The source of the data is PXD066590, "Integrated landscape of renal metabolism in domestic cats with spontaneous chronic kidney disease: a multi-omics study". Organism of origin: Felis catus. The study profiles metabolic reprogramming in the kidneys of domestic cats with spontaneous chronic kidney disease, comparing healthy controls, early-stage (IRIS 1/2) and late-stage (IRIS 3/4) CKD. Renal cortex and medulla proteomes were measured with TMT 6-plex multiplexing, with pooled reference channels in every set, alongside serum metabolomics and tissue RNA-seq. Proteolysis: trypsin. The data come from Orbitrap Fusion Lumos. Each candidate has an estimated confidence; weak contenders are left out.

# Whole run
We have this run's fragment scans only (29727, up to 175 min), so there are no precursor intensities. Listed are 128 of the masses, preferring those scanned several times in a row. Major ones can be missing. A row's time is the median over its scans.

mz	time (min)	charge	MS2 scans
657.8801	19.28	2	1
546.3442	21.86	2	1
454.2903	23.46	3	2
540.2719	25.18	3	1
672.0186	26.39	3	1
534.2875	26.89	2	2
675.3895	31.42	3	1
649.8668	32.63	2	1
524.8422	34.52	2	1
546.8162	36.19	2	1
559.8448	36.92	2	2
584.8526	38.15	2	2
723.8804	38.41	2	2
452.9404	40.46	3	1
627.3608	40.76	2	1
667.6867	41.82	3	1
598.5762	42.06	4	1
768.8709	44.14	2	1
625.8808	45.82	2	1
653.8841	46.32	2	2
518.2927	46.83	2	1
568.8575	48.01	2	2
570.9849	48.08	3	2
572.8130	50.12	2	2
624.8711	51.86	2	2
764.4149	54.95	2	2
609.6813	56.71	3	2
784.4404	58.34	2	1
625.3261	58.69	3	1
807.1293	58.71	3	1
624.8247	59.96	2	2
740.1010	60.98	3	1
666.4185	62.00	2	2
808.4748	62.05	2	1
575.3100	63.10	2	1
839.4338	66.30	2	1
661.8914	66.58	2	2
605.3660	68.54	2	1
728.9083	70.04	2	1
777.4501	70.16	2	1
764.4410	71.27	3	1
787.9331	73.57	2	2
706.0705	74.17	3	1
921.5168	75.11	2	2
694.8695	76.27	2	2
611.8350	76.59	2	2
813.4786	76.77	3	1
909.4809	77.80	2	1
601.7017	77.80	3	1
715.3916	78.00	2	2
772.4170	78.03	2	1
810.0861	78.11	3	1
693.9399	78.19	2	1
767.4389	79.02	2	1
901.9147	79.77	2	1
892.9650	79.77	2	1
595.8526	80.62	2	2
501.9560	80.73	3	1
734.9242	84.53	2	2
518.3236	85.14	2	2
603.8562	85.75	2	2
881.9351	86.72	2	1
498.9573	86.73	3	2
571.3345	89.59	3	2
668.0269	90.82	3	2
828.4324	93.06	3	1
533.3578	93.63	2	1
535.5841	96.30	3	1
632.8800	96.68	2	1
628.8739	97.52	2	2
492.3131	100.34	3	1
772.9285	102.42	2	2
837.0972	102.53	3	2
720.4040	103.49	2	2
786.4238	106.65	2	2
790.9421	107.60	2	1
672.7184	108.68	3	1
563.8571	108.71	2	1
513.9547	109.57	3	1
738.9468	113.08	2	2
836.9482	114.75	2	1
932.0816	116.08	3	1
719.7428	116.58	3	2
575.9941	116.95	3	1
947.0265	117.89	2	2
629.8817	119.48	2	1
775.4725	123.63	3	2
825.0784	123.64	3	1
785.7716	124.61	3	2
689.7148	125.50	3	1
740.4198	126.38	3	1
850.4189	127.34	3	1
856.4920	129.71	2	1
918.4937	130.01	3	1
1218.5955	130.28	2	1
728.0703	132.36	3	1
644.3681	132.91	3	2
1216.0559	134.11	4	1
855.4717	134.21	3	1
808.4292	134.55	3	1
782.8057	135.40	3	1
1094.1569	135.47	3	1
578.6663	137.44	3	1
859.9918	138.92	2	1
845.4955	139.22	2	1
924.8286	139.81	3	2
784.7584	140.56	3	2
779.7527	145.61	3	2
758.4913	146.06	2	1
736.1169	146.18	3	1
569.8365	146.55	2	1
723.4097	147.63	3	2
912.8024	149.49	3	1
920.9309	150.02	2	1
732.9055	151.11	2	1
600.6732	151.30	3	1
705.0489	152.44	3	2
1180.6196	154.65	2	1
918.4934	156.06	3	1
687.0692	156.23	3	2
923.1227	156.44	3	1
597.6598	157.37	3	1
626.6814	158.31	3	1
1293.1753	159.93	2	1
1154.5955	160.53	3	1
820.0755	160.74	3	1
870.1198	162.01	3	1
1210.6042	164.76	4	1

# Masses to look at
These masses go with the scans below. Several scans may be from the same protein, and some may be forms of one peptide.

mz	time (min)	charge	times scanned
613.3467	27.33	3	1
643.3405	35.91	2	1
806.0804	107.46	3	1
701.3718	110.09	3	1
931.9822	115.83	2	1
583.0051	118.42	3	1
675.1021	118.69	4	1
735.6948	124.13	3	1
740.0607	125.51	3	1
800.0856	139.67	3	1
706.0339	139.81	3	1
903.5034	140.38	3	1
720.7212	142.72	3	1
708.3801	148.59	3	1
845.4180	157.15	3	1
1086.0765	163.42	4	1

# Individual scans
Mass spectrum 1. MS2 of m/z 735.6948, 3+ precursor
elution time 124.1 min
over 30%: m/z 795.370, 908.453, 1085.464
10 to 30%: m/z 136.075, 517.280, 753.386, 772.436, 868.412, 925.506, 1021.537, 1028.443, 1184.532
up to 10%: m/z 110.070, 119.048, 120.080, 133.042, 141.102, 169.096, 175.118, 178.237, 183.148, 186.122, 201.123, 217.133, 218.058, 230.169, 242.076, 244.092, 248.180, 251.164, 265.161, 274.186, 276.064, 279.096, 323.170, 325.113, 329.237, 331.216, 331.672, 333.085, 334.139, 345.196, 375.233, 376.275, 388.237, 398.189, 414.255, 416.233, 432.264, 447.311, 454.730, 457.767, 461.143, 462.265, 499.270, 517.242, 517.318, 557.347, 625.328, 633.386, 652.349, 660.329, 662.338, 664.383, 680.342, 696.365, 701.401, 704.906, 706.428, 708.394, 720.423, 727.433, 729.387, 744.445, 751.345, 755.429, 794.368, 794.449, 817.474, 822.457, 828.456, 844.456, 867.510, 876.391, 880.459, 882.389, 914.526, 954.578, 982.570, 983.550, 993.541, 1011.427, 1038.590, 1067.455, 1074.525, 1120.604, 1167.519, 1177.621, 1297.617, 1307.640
Proposed peptide: (+229.16)-DATYDLIVGC(+57.02)DGAYSTVR (near certain)
Source protein: Kynurenine 3-monooxygenase (KMO, A0ABI7WF44)
Marked peaks: 133.04: imm C(cam), 136.08: imm Y, 175.12: y1, 201.12: int. TV, 218.06: int. GC(+57.02), 230.17: whole tag, 244.09: int. DGA, 274.19: y2, 276.06: int. C(+57.02)D, 279.10: int. YD, 333.09: int. GC(+57.02)D, 345.20: b1, 375.23: y3, 388.24: a2, 416.23: b2, 462.27: y4, 499.27: b3-18, 517.28: b3, 625.33: y5, 652.35: a4, 662.34: b4-18, 680.34: b4, 696.37: y6, 753.39: y7, 795.37: b5, 868.41: y8, 880.46: a6, 908.45: b6, 993.54: a7, 1021.54: b7, 1028.44: y9, 1067.46: y10-18, 1085.46: y10, 1120.60: b8, 1177.62: b9, 1184.53: y11, 1297.62: y12

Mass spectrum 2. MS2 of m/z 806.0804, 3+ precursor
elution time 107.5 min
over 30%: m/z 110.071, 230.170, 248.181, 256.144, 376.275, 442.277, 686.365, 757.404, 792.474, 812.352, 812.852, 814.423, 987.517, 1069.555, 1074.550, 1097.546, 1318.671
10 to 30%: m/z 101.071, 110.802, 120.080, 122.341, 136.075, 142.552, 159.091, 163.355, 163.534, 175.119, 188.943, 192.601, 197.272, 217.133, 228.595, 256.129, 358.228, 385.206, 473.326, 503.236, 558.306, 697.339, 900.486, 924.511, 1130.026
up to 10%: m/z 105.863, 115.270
Proposed peptide: (+229.16)-QEAQAGPWPFSSTQTQPAVR as its M+1 isotope (near certain)
Source protein: PID domain-containing protein (DAB2, A0ABI8A4X8)
Marked peaks: 101.07: imm Q, 120.08: imm F, 159.09: imm W, 175.12: y1, 230.17: whole tag, 358.23: b1, 442.28: y4, 558.31: b3, 686.37: b4, 757.40: b5, 814.42: b6, 900.49: y8, 987.52: y9, 1069.56: a8, 1074.55: y10, 1097.55: b8, 1318.67: y12

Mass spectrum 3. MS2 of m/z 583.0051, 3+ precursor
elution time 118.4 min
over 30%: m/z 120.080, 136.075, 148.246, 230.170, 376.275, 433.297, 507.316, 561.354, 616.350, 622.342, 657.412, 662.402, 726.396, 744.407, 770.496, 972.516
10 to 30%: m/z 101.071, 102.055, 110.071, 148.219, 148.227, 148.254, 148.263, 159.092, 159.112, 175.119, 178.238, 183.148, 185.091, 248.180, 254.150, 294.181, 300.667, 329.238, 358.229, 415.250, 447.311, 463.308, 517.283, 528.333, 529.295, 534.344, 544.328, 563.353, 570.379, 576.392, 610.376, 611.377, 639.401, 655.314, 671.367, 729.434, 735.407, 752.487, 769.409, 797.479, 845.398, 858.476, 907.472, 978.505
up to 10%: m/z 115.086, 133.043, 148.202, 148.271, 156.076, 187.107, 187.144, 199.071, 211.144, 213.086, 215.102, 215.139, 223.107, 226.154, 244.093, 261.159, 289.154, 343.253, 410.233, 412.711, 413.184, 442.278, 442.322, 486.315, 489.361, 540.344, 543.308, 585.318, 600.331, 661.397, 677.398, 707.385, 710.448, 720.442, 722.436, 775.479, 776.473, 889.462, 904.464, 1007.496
Proposed peptide: (+229.16)-ASEVLENLTQGK(+229.16) (near certain)
Source protein: Trafficking protein particle complex subunit 11 (TRAPPC11, A0ABI7WZA6)
Marked peaks: 101.07: imm Q, 102.06: imm E, 230.17: whole tag, 376.28: y1, 433.30: y2, 517.28: b3, 544.33: y3-17, 561.35: y3, 616.35: b4, 662.40: y4, 729.43: b5, 775.48: y5, 858.48: b6, 972.52: b7

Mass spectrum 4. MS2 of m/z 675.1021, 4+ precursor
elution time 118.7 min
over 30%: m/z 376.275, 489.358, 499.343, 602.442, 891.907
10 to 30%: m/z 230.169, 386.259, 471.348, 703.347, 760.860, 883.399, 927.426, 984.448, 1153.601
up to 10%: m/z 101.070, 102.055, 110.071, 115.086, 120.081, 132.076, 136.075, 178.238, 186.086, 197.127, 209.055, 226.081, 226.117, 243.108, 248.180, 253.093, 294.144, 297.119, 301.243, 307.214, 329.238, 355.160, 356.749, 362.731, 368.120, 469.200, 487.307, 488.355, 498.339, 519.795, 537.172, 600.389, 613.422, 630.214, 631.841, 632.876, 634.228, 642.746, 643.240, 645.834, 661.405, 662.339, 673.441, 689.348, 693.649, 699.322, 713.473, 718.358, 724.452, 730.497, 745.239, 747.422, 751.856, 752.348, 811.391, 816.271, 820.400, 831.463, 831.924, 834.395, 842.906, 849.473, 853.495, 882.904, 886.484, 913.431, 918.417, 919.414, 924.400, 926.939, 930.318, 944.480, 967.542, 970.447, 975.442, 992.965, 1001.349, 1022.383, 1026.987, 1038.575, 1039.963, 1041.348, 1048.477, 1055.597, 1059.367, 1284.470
Proposed peptide: (+229.16)-VGIPQENADHDDFDANQLLK(+229.16) (near certain)
Source protein: PID domain-containing protein (DAB2, A0ABI8A4X8)
Marked peaks: 101.07: imm Q, 102.06: imm E, 110.07: imm H, 120.08: imm F, 186.09: int. NA, 226.12: int. PQ, 230.17: whole tag, 243.11: int. NQ, 253.09: int. DH, 301.24: a1, 329.24: b1, 355.16: int. PQE, 368.12: int. DHD, 376.28: y1, 386.26: b2, 469.20: int. PQEN, 471.35: a3, 489.36: y2, 499.34: b3, 602.44: y3, 645.83: b10^2+, 703.35: b11^2+, 713.47: y4-17, 724.45: b5, 730.50: y4, 751.86: b12-18^2+, 752.35: b12-17^2+, 760.86: b12^2+, 834.40: b13^2+, 853.50: b6, 882.90: b14-18^2+, 883.40: b14-17^2+, 891.91: b14^2+, 918.42: b15-18^2+, 927.43: b15^2+, 967.54: b7, 975.44: b16-18^2+, 984.45: b16^2+, 1038.58: b8, 1039.96: b17-17^2+, 1048.48: b17^2+, 1153.60: b9

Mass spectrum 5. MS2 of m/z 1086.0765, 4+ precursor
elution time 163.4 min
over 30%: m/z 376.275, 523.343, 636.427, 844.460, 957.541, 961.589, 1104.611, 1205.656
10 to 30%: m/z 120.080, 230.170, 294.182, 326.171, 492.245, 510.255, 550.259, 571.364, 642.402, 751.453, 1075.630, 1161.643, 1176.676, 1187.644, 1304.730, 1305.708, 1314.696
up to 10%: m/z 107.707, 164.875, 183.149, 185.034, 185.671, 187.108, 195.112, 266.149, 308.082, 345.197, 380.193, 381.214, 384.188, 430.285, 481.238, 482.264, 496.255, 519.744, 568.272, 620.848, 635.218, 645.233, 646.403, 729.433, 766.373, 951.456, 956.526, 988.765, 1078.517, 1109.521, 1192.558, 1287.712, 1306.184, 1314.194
Proposed peptide: (+229.16)-DLLASDIFTPPVSEPPGQTSPTGQSATLQTNPLDLFK(+229.16) (very likely)
Source protein: PID domain-containing protein (DAB2, A0ABI8A4X8)
Marked peaks: 120.08: imm F, 187.11: int. VS, 195.11: int. PP, 230.17: whole tag, 294.18: int. PPV, 326.17: int. PLD, 345.20: b1, 376.28: y1, 380.19: int. PPGQ, 381.21: int. PPVS, 384.19: int. PGQT, 430.29: a2, 481.24: int. PPGQT, 510.26: int. PPVSE, 523.34: y2, 568.27: int. PPGQTS, 571.36: b3, 636.43: y3, 642.40: b4, 729.43: b5, 751.45: y4, 844.46: b6, 957.54: b7, 961.59: y6, 1075.63: y7, 1104.61: b8, 1176.68: y8, 1187.64: b9-18, 1205.66: b9, 1287.71: y9-17, 1304.73: y9, 1314.19: y23^2+, 1314.70: y23^2+ M+1

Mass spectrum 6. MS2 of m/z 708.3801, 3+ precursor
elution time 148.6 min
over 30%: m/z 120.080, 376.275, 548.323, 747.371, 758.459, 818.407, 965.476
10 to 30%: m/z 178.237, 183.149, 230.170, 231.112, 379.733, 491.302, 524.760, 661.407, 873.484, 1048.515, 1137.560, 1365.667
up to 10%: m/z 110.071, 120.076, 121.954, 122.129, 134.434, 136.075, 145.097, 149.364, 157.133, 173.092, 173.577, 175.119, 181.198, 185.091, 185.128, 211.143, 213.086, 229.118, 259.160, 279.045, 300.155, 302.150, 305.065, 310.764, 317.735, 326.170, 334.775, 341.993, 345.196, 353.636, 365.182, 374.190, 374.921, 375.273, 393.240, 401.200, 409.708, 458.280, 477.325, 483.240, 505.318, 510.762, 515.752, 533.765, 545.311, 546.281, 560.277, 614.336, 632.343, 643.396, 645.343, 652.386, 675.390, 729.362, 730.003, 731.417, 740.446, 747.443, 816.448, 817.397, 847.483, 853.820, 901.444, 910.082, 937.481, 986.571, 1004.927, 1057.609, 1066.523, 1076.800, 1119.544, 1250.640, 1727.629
Proposed peptide: (+229.16)-DISSDAFTALDPLGDK(+229.16) (near certain)
Source protein: PID domain-containing protein (DAB2, A0ABI8A4X8)
Marked peaks: 120.08: imm F, 145.10: int. TA-28, 157.13: int. AL-28, 173.09: int. TA, 183.15: int. PL-28, 185.09: int. DP-28, 185.13: int. AL, 211.14: int. PL, 213.09: int. DP, 229.12: int. LD, 230.17: whole tag, 300.16: int. ALD, 326.17: int. LDP, 345.20: b1, 376.28: y1, 379.73: y5^2+, 401.20: int. TALD, 458.28: b2, 491.30: y2, 545.31: b3, 548.32: y3, 614.34: b4-18, 632.34: b4, 643.40: y4-18, 661.41: y4, 729.36: b5-18, 740.45: y5-18, 747.37: b5, 758.46: y5, 818.41: b6, 873.48: y6, 937.48: a7, 965.48: b7, 986.57: y7, 1048.52: b8-18, 1057.61: y8, 1066.52: b8, 1119.54: b9-18, 1137.56: b9, 1250.64: b10, 1365.67: b11

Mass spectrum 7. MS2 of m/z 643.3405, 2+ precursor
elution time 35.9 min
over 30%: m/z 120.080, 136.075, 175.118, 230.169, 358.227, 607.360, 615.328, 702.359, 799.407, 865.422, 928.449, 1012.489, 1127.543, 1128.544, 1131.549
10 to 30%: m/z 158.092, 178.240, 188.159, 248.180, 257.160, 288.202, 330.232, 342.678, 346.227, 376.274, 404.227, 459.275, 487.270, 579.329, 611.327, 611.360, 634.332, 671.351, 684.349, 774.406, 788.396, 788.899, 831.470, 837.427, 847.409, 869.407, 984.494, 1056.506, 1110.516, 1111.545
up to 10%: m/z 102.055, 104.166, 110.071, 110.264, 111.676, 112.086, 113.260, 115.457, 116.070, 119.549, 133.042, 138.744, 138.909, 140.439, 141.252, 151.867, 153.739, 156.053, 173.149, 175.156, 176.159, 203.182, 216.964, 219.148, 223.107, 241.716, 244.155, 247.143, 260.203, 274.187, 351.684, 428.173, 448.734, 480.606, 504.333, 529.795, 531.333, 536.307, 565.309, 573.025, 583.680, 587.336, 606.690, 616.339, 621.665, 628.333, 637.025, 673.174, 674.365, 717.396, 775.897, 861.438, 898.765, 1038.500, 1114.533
Proposed peptide: (+229.16)-QEQSYFVR (near certain)
Source protein: Perilipin (PLIN3, A0ABI8AS21)
Marked peaks: 102.06: imm E, 112.09: imm R-17, 120.08: imm F, 136.08: imm Y, 158.09: y1-17, 175.12: y1, 219.15: int. FV-28, 230.17: whole tag, 247.14: int. FV, 257.16: y2-17, 274.19: y2, 330.23: a1, 358.23: b1, 404.23: y3-17, 459.28: a2, 487.27: b2, 587.34: a3, 615.33: b3, 634.33: precursor-18^2+, 671.35: y5, 674.37: a4, 684.35: b4-18, 702.36: b4, 799.41: y6, 837.43: a5, 847.41: b5-18, 865.42: b5, 928.45: y7, 984.49: a6, 1012.49: b6

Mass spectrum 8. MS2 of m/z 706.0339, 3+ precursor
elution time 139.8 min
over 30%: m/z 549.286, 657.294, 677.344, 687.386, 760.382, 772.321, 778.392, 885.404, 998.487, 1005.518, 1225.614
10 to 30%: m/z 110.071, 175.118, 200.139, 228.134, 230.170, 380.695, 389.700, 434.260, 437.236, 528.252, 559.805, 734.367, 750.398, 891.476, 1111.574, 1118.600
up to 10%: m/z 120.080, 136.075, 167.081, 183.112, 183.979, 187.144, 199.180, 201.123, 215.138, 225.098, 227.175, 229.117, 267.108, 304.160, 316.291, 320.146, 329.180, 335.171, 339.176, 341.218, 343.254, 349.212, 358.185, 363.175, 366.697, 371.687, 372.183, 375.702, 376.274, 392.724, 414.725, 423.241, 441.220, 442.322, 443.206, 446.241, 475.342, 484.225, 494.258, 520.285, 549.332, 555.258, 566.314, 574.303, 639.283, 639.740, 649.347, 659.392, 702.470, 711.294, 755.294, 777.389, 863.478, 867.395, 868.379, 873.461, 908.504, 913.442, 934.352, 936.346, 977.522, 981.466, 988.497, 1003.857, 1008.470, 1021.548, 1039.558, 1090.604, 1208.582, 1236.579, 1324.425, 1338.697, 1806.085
Proposed peptide: (+229.16)-GFDQTINLILDESHER (near certain)
Source protein: U6 snRNA-associated Sm-like protein LSm8 (LSM8, A0ABI7W4E7)
Marked peaks: 110.07: imm H, 120.08: imm F, 175.12: y1, 187.14: int. TI-28, 199.18: int. LI-28, 200.14: int. IN-28, 201.12: int. LD-28, 215.14: int. TI, 225.10: int. SH, 227.18: int. LI, 228.13: int. IN, 229.12: int. LD, 230.17: whole tag, 267.11: int. HE, 304.16: y2, 320.15: y5-18^2+, 329.18: int. TIN, 341.22: int. INL, 434.26: b2, 441.22: y3, 443.21: y7^2+, 528.25: y4, 549.29: b3, 639.28: y5-18, 649.35: a4, 657.29: y5, 677.34: b4, 750.40: a5, 755.29: y6-17, 760.38: b5-18, 772.32: y6, 778.39: b5, 863.48: a6, 867.40: y7-18, 868.38: y7-17, 873.46: b6-18, 885.40: y7, 891.48: b6, 977.52: a7, 981.47: y8-17, 988.50: b7-17, 998.49: y8, 1005.52: b7, 1090.60: a8, 1111.57: y9, 1118.60: b8, 1208.58: y10-17, 1225.61: y10, 1338.70: y11

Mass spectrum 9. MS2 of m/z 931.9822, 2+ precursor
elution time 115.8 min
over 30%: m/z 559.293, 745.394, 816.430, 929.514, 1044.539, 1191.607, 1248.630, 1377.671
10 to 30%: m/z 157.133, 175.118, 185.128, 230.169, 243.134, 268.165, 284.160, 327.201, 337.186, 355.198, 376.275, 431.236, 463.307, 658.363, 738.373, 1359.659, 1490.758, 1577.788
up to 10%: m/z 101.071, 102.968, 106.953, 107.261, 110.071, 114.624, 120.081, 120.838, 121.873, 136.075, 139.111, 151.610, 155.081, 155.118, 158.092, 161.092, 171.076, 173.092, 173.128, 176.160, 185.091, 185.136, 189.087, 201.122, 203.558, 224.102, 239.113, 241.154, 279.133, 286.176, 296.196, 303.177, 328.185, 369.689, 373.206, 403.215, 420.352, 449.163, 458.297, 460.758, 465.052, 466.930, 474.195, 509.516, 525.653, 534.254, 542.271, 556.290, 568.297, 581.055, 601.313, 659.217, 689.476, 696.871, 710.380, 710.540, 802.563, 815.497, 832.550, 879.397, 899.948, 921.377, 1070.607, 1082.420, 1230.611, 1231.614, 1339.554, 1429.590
Proposed peptide: LATSLEGFDIASVQQQR (near certain)
Source protein: Perilipin (PLIN3, A0ABI8AS21)
Marked peaks: 101.07: imm Q, 120.08: imm F, 155.08: int. AT-18, 157.13: a2, 158.09: y1-17, 161.09: int. TS-28, 171.08: int. TS-18, 173.09: int. AT, 173.13: int. SL-28, 175.12: y1, 185.13: b2, 189.09: int. TS, 201.12: int. SL, 243.13: int. LE, 268.17: b3-18, 286.18: b3, 303.18: y2, 355.20: b4-18, 373.21: b4, 431.24: y3, 449.16: int. EGFD, 542.27: y4-17, 559.29: y4, 658.36: y5, 745.39: y6, 816.43: y7, 929.51: y8, 1044.54: y9, 1191.61: y10, 1230.61: y11-18, 1231.61: y11-17, 1248.63: y11, 1359.66: y12-18, 1377.67: y12, 1490.76: y13, 1577.79: y14

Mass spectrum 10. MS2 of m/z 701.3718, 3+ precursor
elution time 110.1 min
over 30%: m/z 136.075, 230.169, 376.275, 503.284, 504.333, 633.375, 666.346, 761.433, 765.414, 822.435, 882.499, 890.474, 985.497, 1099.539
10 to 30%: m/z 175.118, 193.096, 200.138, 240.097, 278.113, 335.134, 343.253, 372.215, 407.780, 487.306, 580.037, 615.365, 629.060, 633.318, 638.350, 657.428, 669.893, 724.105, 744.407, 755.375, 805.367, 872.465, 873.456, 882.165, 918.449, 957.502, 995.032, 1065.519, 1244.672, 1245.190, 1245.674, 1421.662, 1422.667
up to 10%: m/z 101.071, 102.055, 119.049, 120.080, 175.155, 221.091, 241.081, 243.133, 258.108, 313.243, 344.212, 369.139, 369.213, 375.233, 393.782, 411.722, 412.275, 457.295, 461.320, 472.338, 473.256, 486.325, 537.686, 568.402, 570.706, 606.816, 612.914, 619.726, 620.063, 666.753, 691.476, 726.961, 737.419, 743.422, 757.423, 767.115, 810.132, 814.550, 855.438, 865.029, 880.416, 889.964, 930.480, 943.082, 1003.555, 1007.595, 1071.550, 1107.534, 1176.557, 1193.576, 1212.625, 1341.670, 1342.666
Proposed peptide: (+229.16)-LC(+57.02)YVGYNIEQEQK(+229.16) (near certain)
Source protein: Actin-related protein 2 (CORO2B, A0ABI7XA77)
Marked peaks: 101.07: imm Q, 102.06: imm E, 136.08: imm Y, 193.10: int. GY-28, 221.09: int. GY, 230.17: whole tag, 240.10: int. EQ-18, 243.13: int. IE, 258.11: int. EQ, 278.11: int. YN, 335.13: int. GYN, 343.25: b1, 372.22: y4-18^2+, 376.28: y1, 486.33: y2-18, 487.31: y2-17, 503.28: b2, 504.33: y2, 615.37: y3-18, 633.38: y3, 638.35: a3, 666.35: b3, 737.42: a4, 743.42: y4-18, 744.41: y4-17, 761.43: y4, 765.41: b4, 822.44: b5, 872.47: y5-18, 873.46: y5-17, 890.47: y5, 957.50: a6, 985.50: b6, 1003.56: y6, 1071.55: a7, 1099.54: b7, 1212.63: b8, 1341.67: b9, 1342.67: b9 M+1

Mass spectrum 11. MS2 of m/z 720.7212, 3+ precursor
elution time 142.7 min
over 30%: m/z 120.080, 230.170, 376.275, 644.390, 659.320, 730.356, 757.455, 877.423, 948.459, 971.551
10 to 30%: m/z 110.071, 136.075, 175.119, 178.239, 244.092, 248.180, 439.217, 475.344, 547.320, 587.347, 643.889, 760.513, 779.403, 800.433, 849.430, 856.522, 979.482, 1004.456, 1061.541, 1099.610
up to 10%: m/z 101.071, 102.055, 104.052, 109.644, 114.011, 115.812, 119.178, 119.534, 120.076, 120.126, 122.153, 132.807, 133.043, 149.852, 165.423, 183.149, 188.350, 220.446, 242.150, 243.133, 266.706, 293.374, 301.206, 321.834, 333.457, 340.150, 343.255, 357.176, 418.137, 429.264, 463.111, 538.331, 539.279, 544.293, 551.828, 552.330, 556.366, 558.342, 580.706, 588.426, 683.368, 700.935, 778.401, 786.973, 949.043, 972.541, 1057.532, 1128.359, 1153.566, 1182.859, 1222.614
Proposed peptide: (+229.16)-AQDDAFALQDVPLSSVVR (near certain)
Source protein: Large ribosomal subunit protein uL11m (MRPL11, A0ABI8AS11)
Marked peaks: 101.07: imm Q, 120.08: imm F, 175.12: y1, 230.17: whole tag, 242.15: int. LQ, 244.09: int. QD, 301.21: b1, 357.18: int. LQD, 429.26: b2, 544.29: b3, 547.32: y5, 659.32: b4, 730.36: b5, 757.46: y7, 849.43: a6, 856.52: y8, 877.42: b6, 948.46: b7, 971.55: y9, 1061.54: b8, 1099.61: y10

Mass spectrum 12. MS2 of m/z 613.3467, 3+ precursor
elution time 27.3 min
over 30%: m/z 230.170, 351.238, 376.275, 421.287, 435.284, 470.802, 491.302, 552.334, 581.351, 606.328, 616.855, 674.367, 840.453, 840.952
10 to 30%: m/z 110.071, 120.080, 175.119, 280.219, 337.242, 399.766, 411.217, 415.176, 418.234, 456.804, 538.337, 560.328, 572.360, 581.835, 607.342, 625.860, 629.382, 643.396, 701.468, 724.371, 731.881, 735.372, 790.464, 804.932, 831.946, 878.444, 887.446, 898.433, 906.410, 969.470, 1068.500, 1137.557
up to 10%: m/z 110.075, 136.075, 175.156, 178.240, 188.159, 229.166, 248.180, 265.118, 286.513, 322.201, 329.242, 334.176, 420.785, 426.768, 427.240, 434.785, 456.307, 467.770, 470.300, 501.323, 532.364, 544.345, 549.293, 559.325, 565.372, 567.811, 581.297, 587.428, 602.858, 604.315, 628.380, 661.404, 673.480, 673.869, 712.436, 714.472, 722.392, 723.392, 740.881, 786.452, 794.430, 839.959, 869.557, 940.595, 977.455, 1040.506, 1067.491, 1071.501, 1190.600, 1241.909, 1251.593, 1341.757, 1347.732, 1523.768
Proposed peptide: (+229.16)-K(+229.16)NPAAYEN(+0.98)DK(+229.16) (near certain)
Source protein: Cytochrome b-c1 complex subunit 8 (UQCRQ, A0ABI7XWJ0)
Marked peaks: 136.08: imm Y, 230.17: whole tag, 351.24: b2^2+, 376.28: y1, 399.77: b3^2+, 426.77: b4-17^2+, 435.28: b4^2+, 470.80: b5^2+, 491.30: y2, 552.33: b6^2+, 587.43: b1, 606.33: y3, 607.34: precursor-18^3+, 616.86: b7^2+, 673.48: a2, 674.37: b8^2+, 701.47: b2, 731.88: b9^2+, 735.37: y4, 869.56: b4, 898.43: y5, 940.60: b5, 969.47: y6, 1040.51: y7, 1137.56: y8, 1251.59: y9, 1347.73: b8

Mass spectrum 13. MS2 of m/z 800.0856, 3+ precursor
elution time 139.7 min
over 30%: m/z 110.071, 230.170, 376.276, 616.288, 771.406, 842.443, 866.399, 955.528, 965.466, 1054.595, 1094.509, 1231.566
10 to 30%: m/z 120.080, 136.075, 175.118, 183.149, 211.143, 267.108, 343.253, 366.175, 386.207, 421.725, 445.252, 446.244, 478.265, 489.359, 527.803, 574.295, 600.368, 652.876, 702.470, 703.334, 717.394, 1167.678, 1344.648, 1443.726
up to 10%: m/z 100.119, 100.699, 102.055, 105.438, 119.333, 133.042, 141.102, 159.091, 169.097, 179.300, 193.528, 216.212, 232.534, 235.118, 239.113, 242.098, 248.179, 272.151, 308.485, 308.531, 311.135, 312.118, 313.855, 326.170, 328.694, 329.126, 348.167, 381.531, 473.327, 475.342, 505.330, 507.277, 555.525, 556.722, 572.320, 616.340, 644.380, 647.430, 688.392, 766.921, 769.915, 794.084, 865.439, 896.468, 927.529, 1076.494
Proposed peptide: (+229.16)-DTPLDAIVIHEVYEEGAAAR (near certain)
Source protein: PATJ crumbs cell polarity complex component (PATJ, A0ABI7ZVG1)
Marked peaks: 102.06: imm E, 110.07: imm H, 136.08: imm Y, 175.12: y1, 183.15: int. PL-28, 211.14: int. PL, 230.17: whole tag, 239.11: int. HE-28, 267.11: int. HE, 326.17: int. PLD, 348.17: int. HEV-18, 366.18: int. HEV, 445.25: y5, 446.24: b2, 574.30: y6, 616.29: y11^2+, 652.88: b10^2+, 703.33: y7, 717.39: b11^2+, 766.92: b12^2+, 771.41: b5, 794.08: precursor-18^3+, 842.44: b6, 866.40: y8, 927.53: a7, 955.53: b7, 965.47: y9, 1054.60: b8, 1076.49: y10-18, 1094.51: y10, 1167.68: b9, 1231.57: y11, 1344.65: y12, 1443.73: y13

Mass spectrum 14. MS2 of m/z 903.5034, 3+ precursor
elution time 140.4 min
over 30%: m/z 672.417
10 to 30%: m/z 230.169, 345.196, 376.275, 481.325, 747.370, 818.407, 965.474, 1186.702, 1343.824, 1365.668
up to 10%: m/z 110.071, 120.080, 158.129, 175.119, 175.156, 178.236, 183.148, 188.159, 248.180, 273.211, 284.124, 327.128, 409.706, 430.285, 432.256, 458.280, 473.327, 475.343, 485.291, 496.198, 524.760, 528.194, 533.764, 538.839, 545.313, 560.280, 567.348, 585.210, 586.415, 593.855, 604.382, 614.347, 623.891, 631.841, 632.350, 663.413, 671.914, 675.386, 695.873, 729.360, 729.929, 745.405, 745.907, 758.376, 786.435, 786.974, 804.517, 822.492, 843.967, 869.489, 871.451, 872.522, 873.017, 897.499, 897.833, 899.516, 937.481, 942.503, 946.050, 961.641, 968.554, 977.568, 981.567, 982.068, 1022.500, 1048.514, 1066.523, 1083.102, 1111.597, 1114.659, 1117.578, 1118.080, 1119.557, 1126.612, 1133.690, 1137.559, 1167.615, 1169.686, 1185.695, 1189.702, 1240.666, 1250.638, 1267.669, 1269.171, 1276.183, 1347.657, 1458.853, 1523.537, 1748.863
Against scan 6, the neutral mass is about 585.37 Da heavier. Recurring here: that scan's b5, b6, b7, b8, b9, b10, b11 and y1. Moved by the same mass, divided by the ion's charge: scan 6's y3 to 1133.69 (y6 here), y5 to 1343.82 (y8 here), y5^2+ to 672.42 (y8^2+ here), y6 to 1458.85 (y9 here).
Proposed peptide: (+229.16)-DISSDAFTALDPLGDK(+229.16)EVK(+229.16) (near certain)
Source protein: PID domain-containing protein (DAB2, A0ABI8A4X8)
Marked peaks: 120.08: imm F, 230.17: whole tag, 345.20: b1, 376.28: y1, 430.29: a2, 458.28: b2, 475.34: y2, 481.33: y4^2+, 538.84: y5^2+, 545.31: b3, 567.35: y6^2+, 604.38: y3, 623.89: y7^2+, 632.35: b4, 663.41: y8-18^2+, 672.42: y8^2+, 729.36: b5-18, 729.93: y9^2+, 747.37: b5, 818.41: b6, 869.49: int. PLGDK(+229.16)E, 872.52: y12^2+, 873.02: y12^2+ M+1, 897.50: precursor-18^3+, 897.83: precursor-17^3+, 937.48: a7, 946.05: y13^2+, 961.64: y4, 965.47: b7, 981.57: y14^2+, 982.07: y14^2+ M+1, 1048.51: b8-18, 1066.52: b8, 1117.58: b17^2+, 1118.08: b17^2+ M+1, 1119.56: b9-18, 1133.69: y6, 1137.56: b9, 1250.64: b10, 1343.82: y8, 1347.66: b11-18, 1365.67: b11, 1458.85: y9

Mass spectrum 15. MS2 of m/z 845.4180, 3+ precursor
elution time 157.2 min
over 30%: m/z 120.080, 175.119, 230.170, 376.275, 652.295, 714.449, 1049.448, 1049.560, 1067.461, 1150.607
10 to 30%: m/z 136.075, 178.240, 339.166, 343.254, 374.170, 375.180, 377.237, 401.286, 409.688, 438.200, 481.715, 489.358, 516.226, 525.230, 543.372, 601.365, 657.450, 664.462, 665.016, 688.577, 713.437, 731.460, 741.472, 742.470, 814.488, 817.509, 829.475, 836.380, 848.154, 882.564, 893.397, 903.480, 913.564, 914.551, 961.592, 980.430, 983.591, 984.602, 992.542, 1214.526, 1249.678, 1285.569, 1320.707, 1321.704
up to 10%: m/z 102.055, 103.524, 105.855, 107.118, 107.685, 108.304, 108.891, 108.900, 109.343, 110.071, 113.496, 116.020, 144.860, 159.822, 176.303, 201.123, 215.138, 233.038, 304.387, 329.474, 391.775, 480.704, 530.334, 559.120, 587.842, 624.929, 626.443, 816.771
Proposed peptide: (+229.16)-FC(+57.02)DPSGSSFAVTGYDLAEILR (near certain)
Source protein: WD repeat-containing protein 54 beta-propeller domain-containing protein (WDR54, A0ABI7YEN1)
Marked peaks: 102.06: imm E, 120.08: imm F, 136.08: imm Y, 175.12: y1, 201.12: int. VT, 230.17: whole tag, 377.24: b1, 401.29: y3, 530.33: y4, 601.37: y5, 652.30: b3, 714.45: y6, 829.48: y7, 836.38: b5, 893.40: b6, 980.43: b7, 992.54: y8, 1049.45: b8-18, 1049.56: y9, 1067.46: b8, 1150.61: y10, 1214.53: b9, 1249.68: y11, 1285.57: b10, 1320.71: y12, 1321.70: y12 M+1

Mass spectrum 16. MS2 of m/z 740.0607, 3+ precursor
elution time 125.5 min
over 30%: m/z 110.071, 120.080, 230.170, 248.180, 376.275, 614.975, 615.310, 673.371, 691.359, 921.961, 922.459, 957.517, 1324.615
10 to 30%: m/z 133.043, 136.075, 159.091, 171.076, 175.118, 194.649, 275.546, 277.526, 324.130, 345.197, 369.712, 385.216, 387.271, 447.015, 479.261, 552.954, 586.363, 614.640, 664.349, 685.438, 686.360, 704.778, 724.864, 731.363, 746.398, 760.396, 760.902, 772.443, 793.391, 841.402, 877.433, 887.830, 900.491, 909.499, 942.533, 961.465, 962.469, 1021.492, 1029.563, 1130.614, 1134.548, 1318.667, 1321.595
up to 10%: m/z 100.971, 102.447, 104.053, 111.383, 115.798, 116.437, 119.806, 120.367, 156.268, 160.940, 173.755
Proposed peptide: (+229.16)-IGGTDVQGMTSEQVAQVLR (near certain)
Source protein: PATJ crumbs cell polarity complex component (PATJ, A0ABI7ZVG1)
Marked peaks: 104.05: imm M, 175.12: y1, 230.17: whole tag, 387.27: y3, 586.36: y5, 673.37: b5, 685.44: y6, 772.44: b6, 900.49: b7, 942.53: y8, 957.52: b8, 1029.56: y9, 1130.61: y10, 1318.67: y12
Probable second peptide in the scan: (+229.16)-DAFQWGSPWR (2+, m/z 739.87): 691.36: b4, 877.43: b5, 1021.49: b7, 1134.55: y9

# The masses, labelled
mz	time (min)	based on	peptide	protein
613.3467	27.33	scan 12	(+229.16)-K(+229.16)NPAAYEN(+0.98)DK(+229.16)	UQCRQ
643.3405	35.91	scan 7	(+229.16)-QEQSYFVR	PLIN3
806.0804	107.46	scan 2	(+229.16)-QEAQAGPWPFSSTQTQPAVR as its M+1 isotope	DAB2
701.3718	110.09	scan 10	(+229.16)-LC(+57.02)YVGYNIEQEQK(+229.16)	CORO2B
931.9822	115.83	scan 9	LATSLEGFDIASVQQQR	PLIN3
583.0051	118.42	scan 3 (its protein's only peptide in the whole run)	(+229.16)-ASEVLENLTQGK(+229.16)	TRAPPC11 (rests on one peptide)
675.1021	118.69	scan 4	(+229.16)-VGIPQENADHDDFDANQLLK(+229.16)	DAB2
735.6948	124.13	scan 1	(+229.16)-DATYDLIVGC(+57.02)DGAYSTVR	KMO
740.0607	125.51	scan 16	(+229.16)-IGGTDVQGMTSEQVAQVLR	PATJ
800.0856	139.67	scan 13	(+229.16)-DTPLDAIVIHEVYEEGAAAR	PATJ
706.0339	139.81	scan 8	(+229.16)-GFDQTINLILDESHER	LSM8
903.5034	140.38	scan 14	(+229.16)-DISSDAFTALDPLGDK(+229.16)EVK(+229.16)	DAB2
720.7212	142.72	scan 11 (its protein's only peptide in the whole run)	(+229.16)-AQDDAFALQDVPLSSVVR	MRPL11 (rests on one peptide)
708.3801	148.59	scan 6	(+229.16)-DISSDAFTALDPLGDK(+229.16)	DAB2
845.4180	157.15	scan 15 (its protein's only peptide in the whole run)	(+229.16)-FC(+57.02)DPSGSSFAVTGYDLAEILR	WDR54 (rests on one peptide)
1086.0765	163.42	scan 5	(+229.16)-DLLASDIFTPPVSEPPGQTSPTGQSATLQTNPLDLFK(+229.16)	DAB2

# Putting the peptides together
- Scans 2, 4, 5, 6 and 14: 5 peptides of PID domain-containing protein (DAB2, A0ABI8A4X8). These scans cover residues 357-376, 452-488, 631-649 and 690-709 of its 769 residues.
- Scans 7 and 9: 2 peptides of Perilipin (PLIN3, A0ABI8AS21). These scans cover residues 224-248 of its 444 residues.
- Scans 13 and 16: 2 peptides of PATJ crumbs cell polarity complex component (PATJ, A0ABI7ZVG1). These scans cover residues 296-314 and 1471-1490 of its 1897 residues.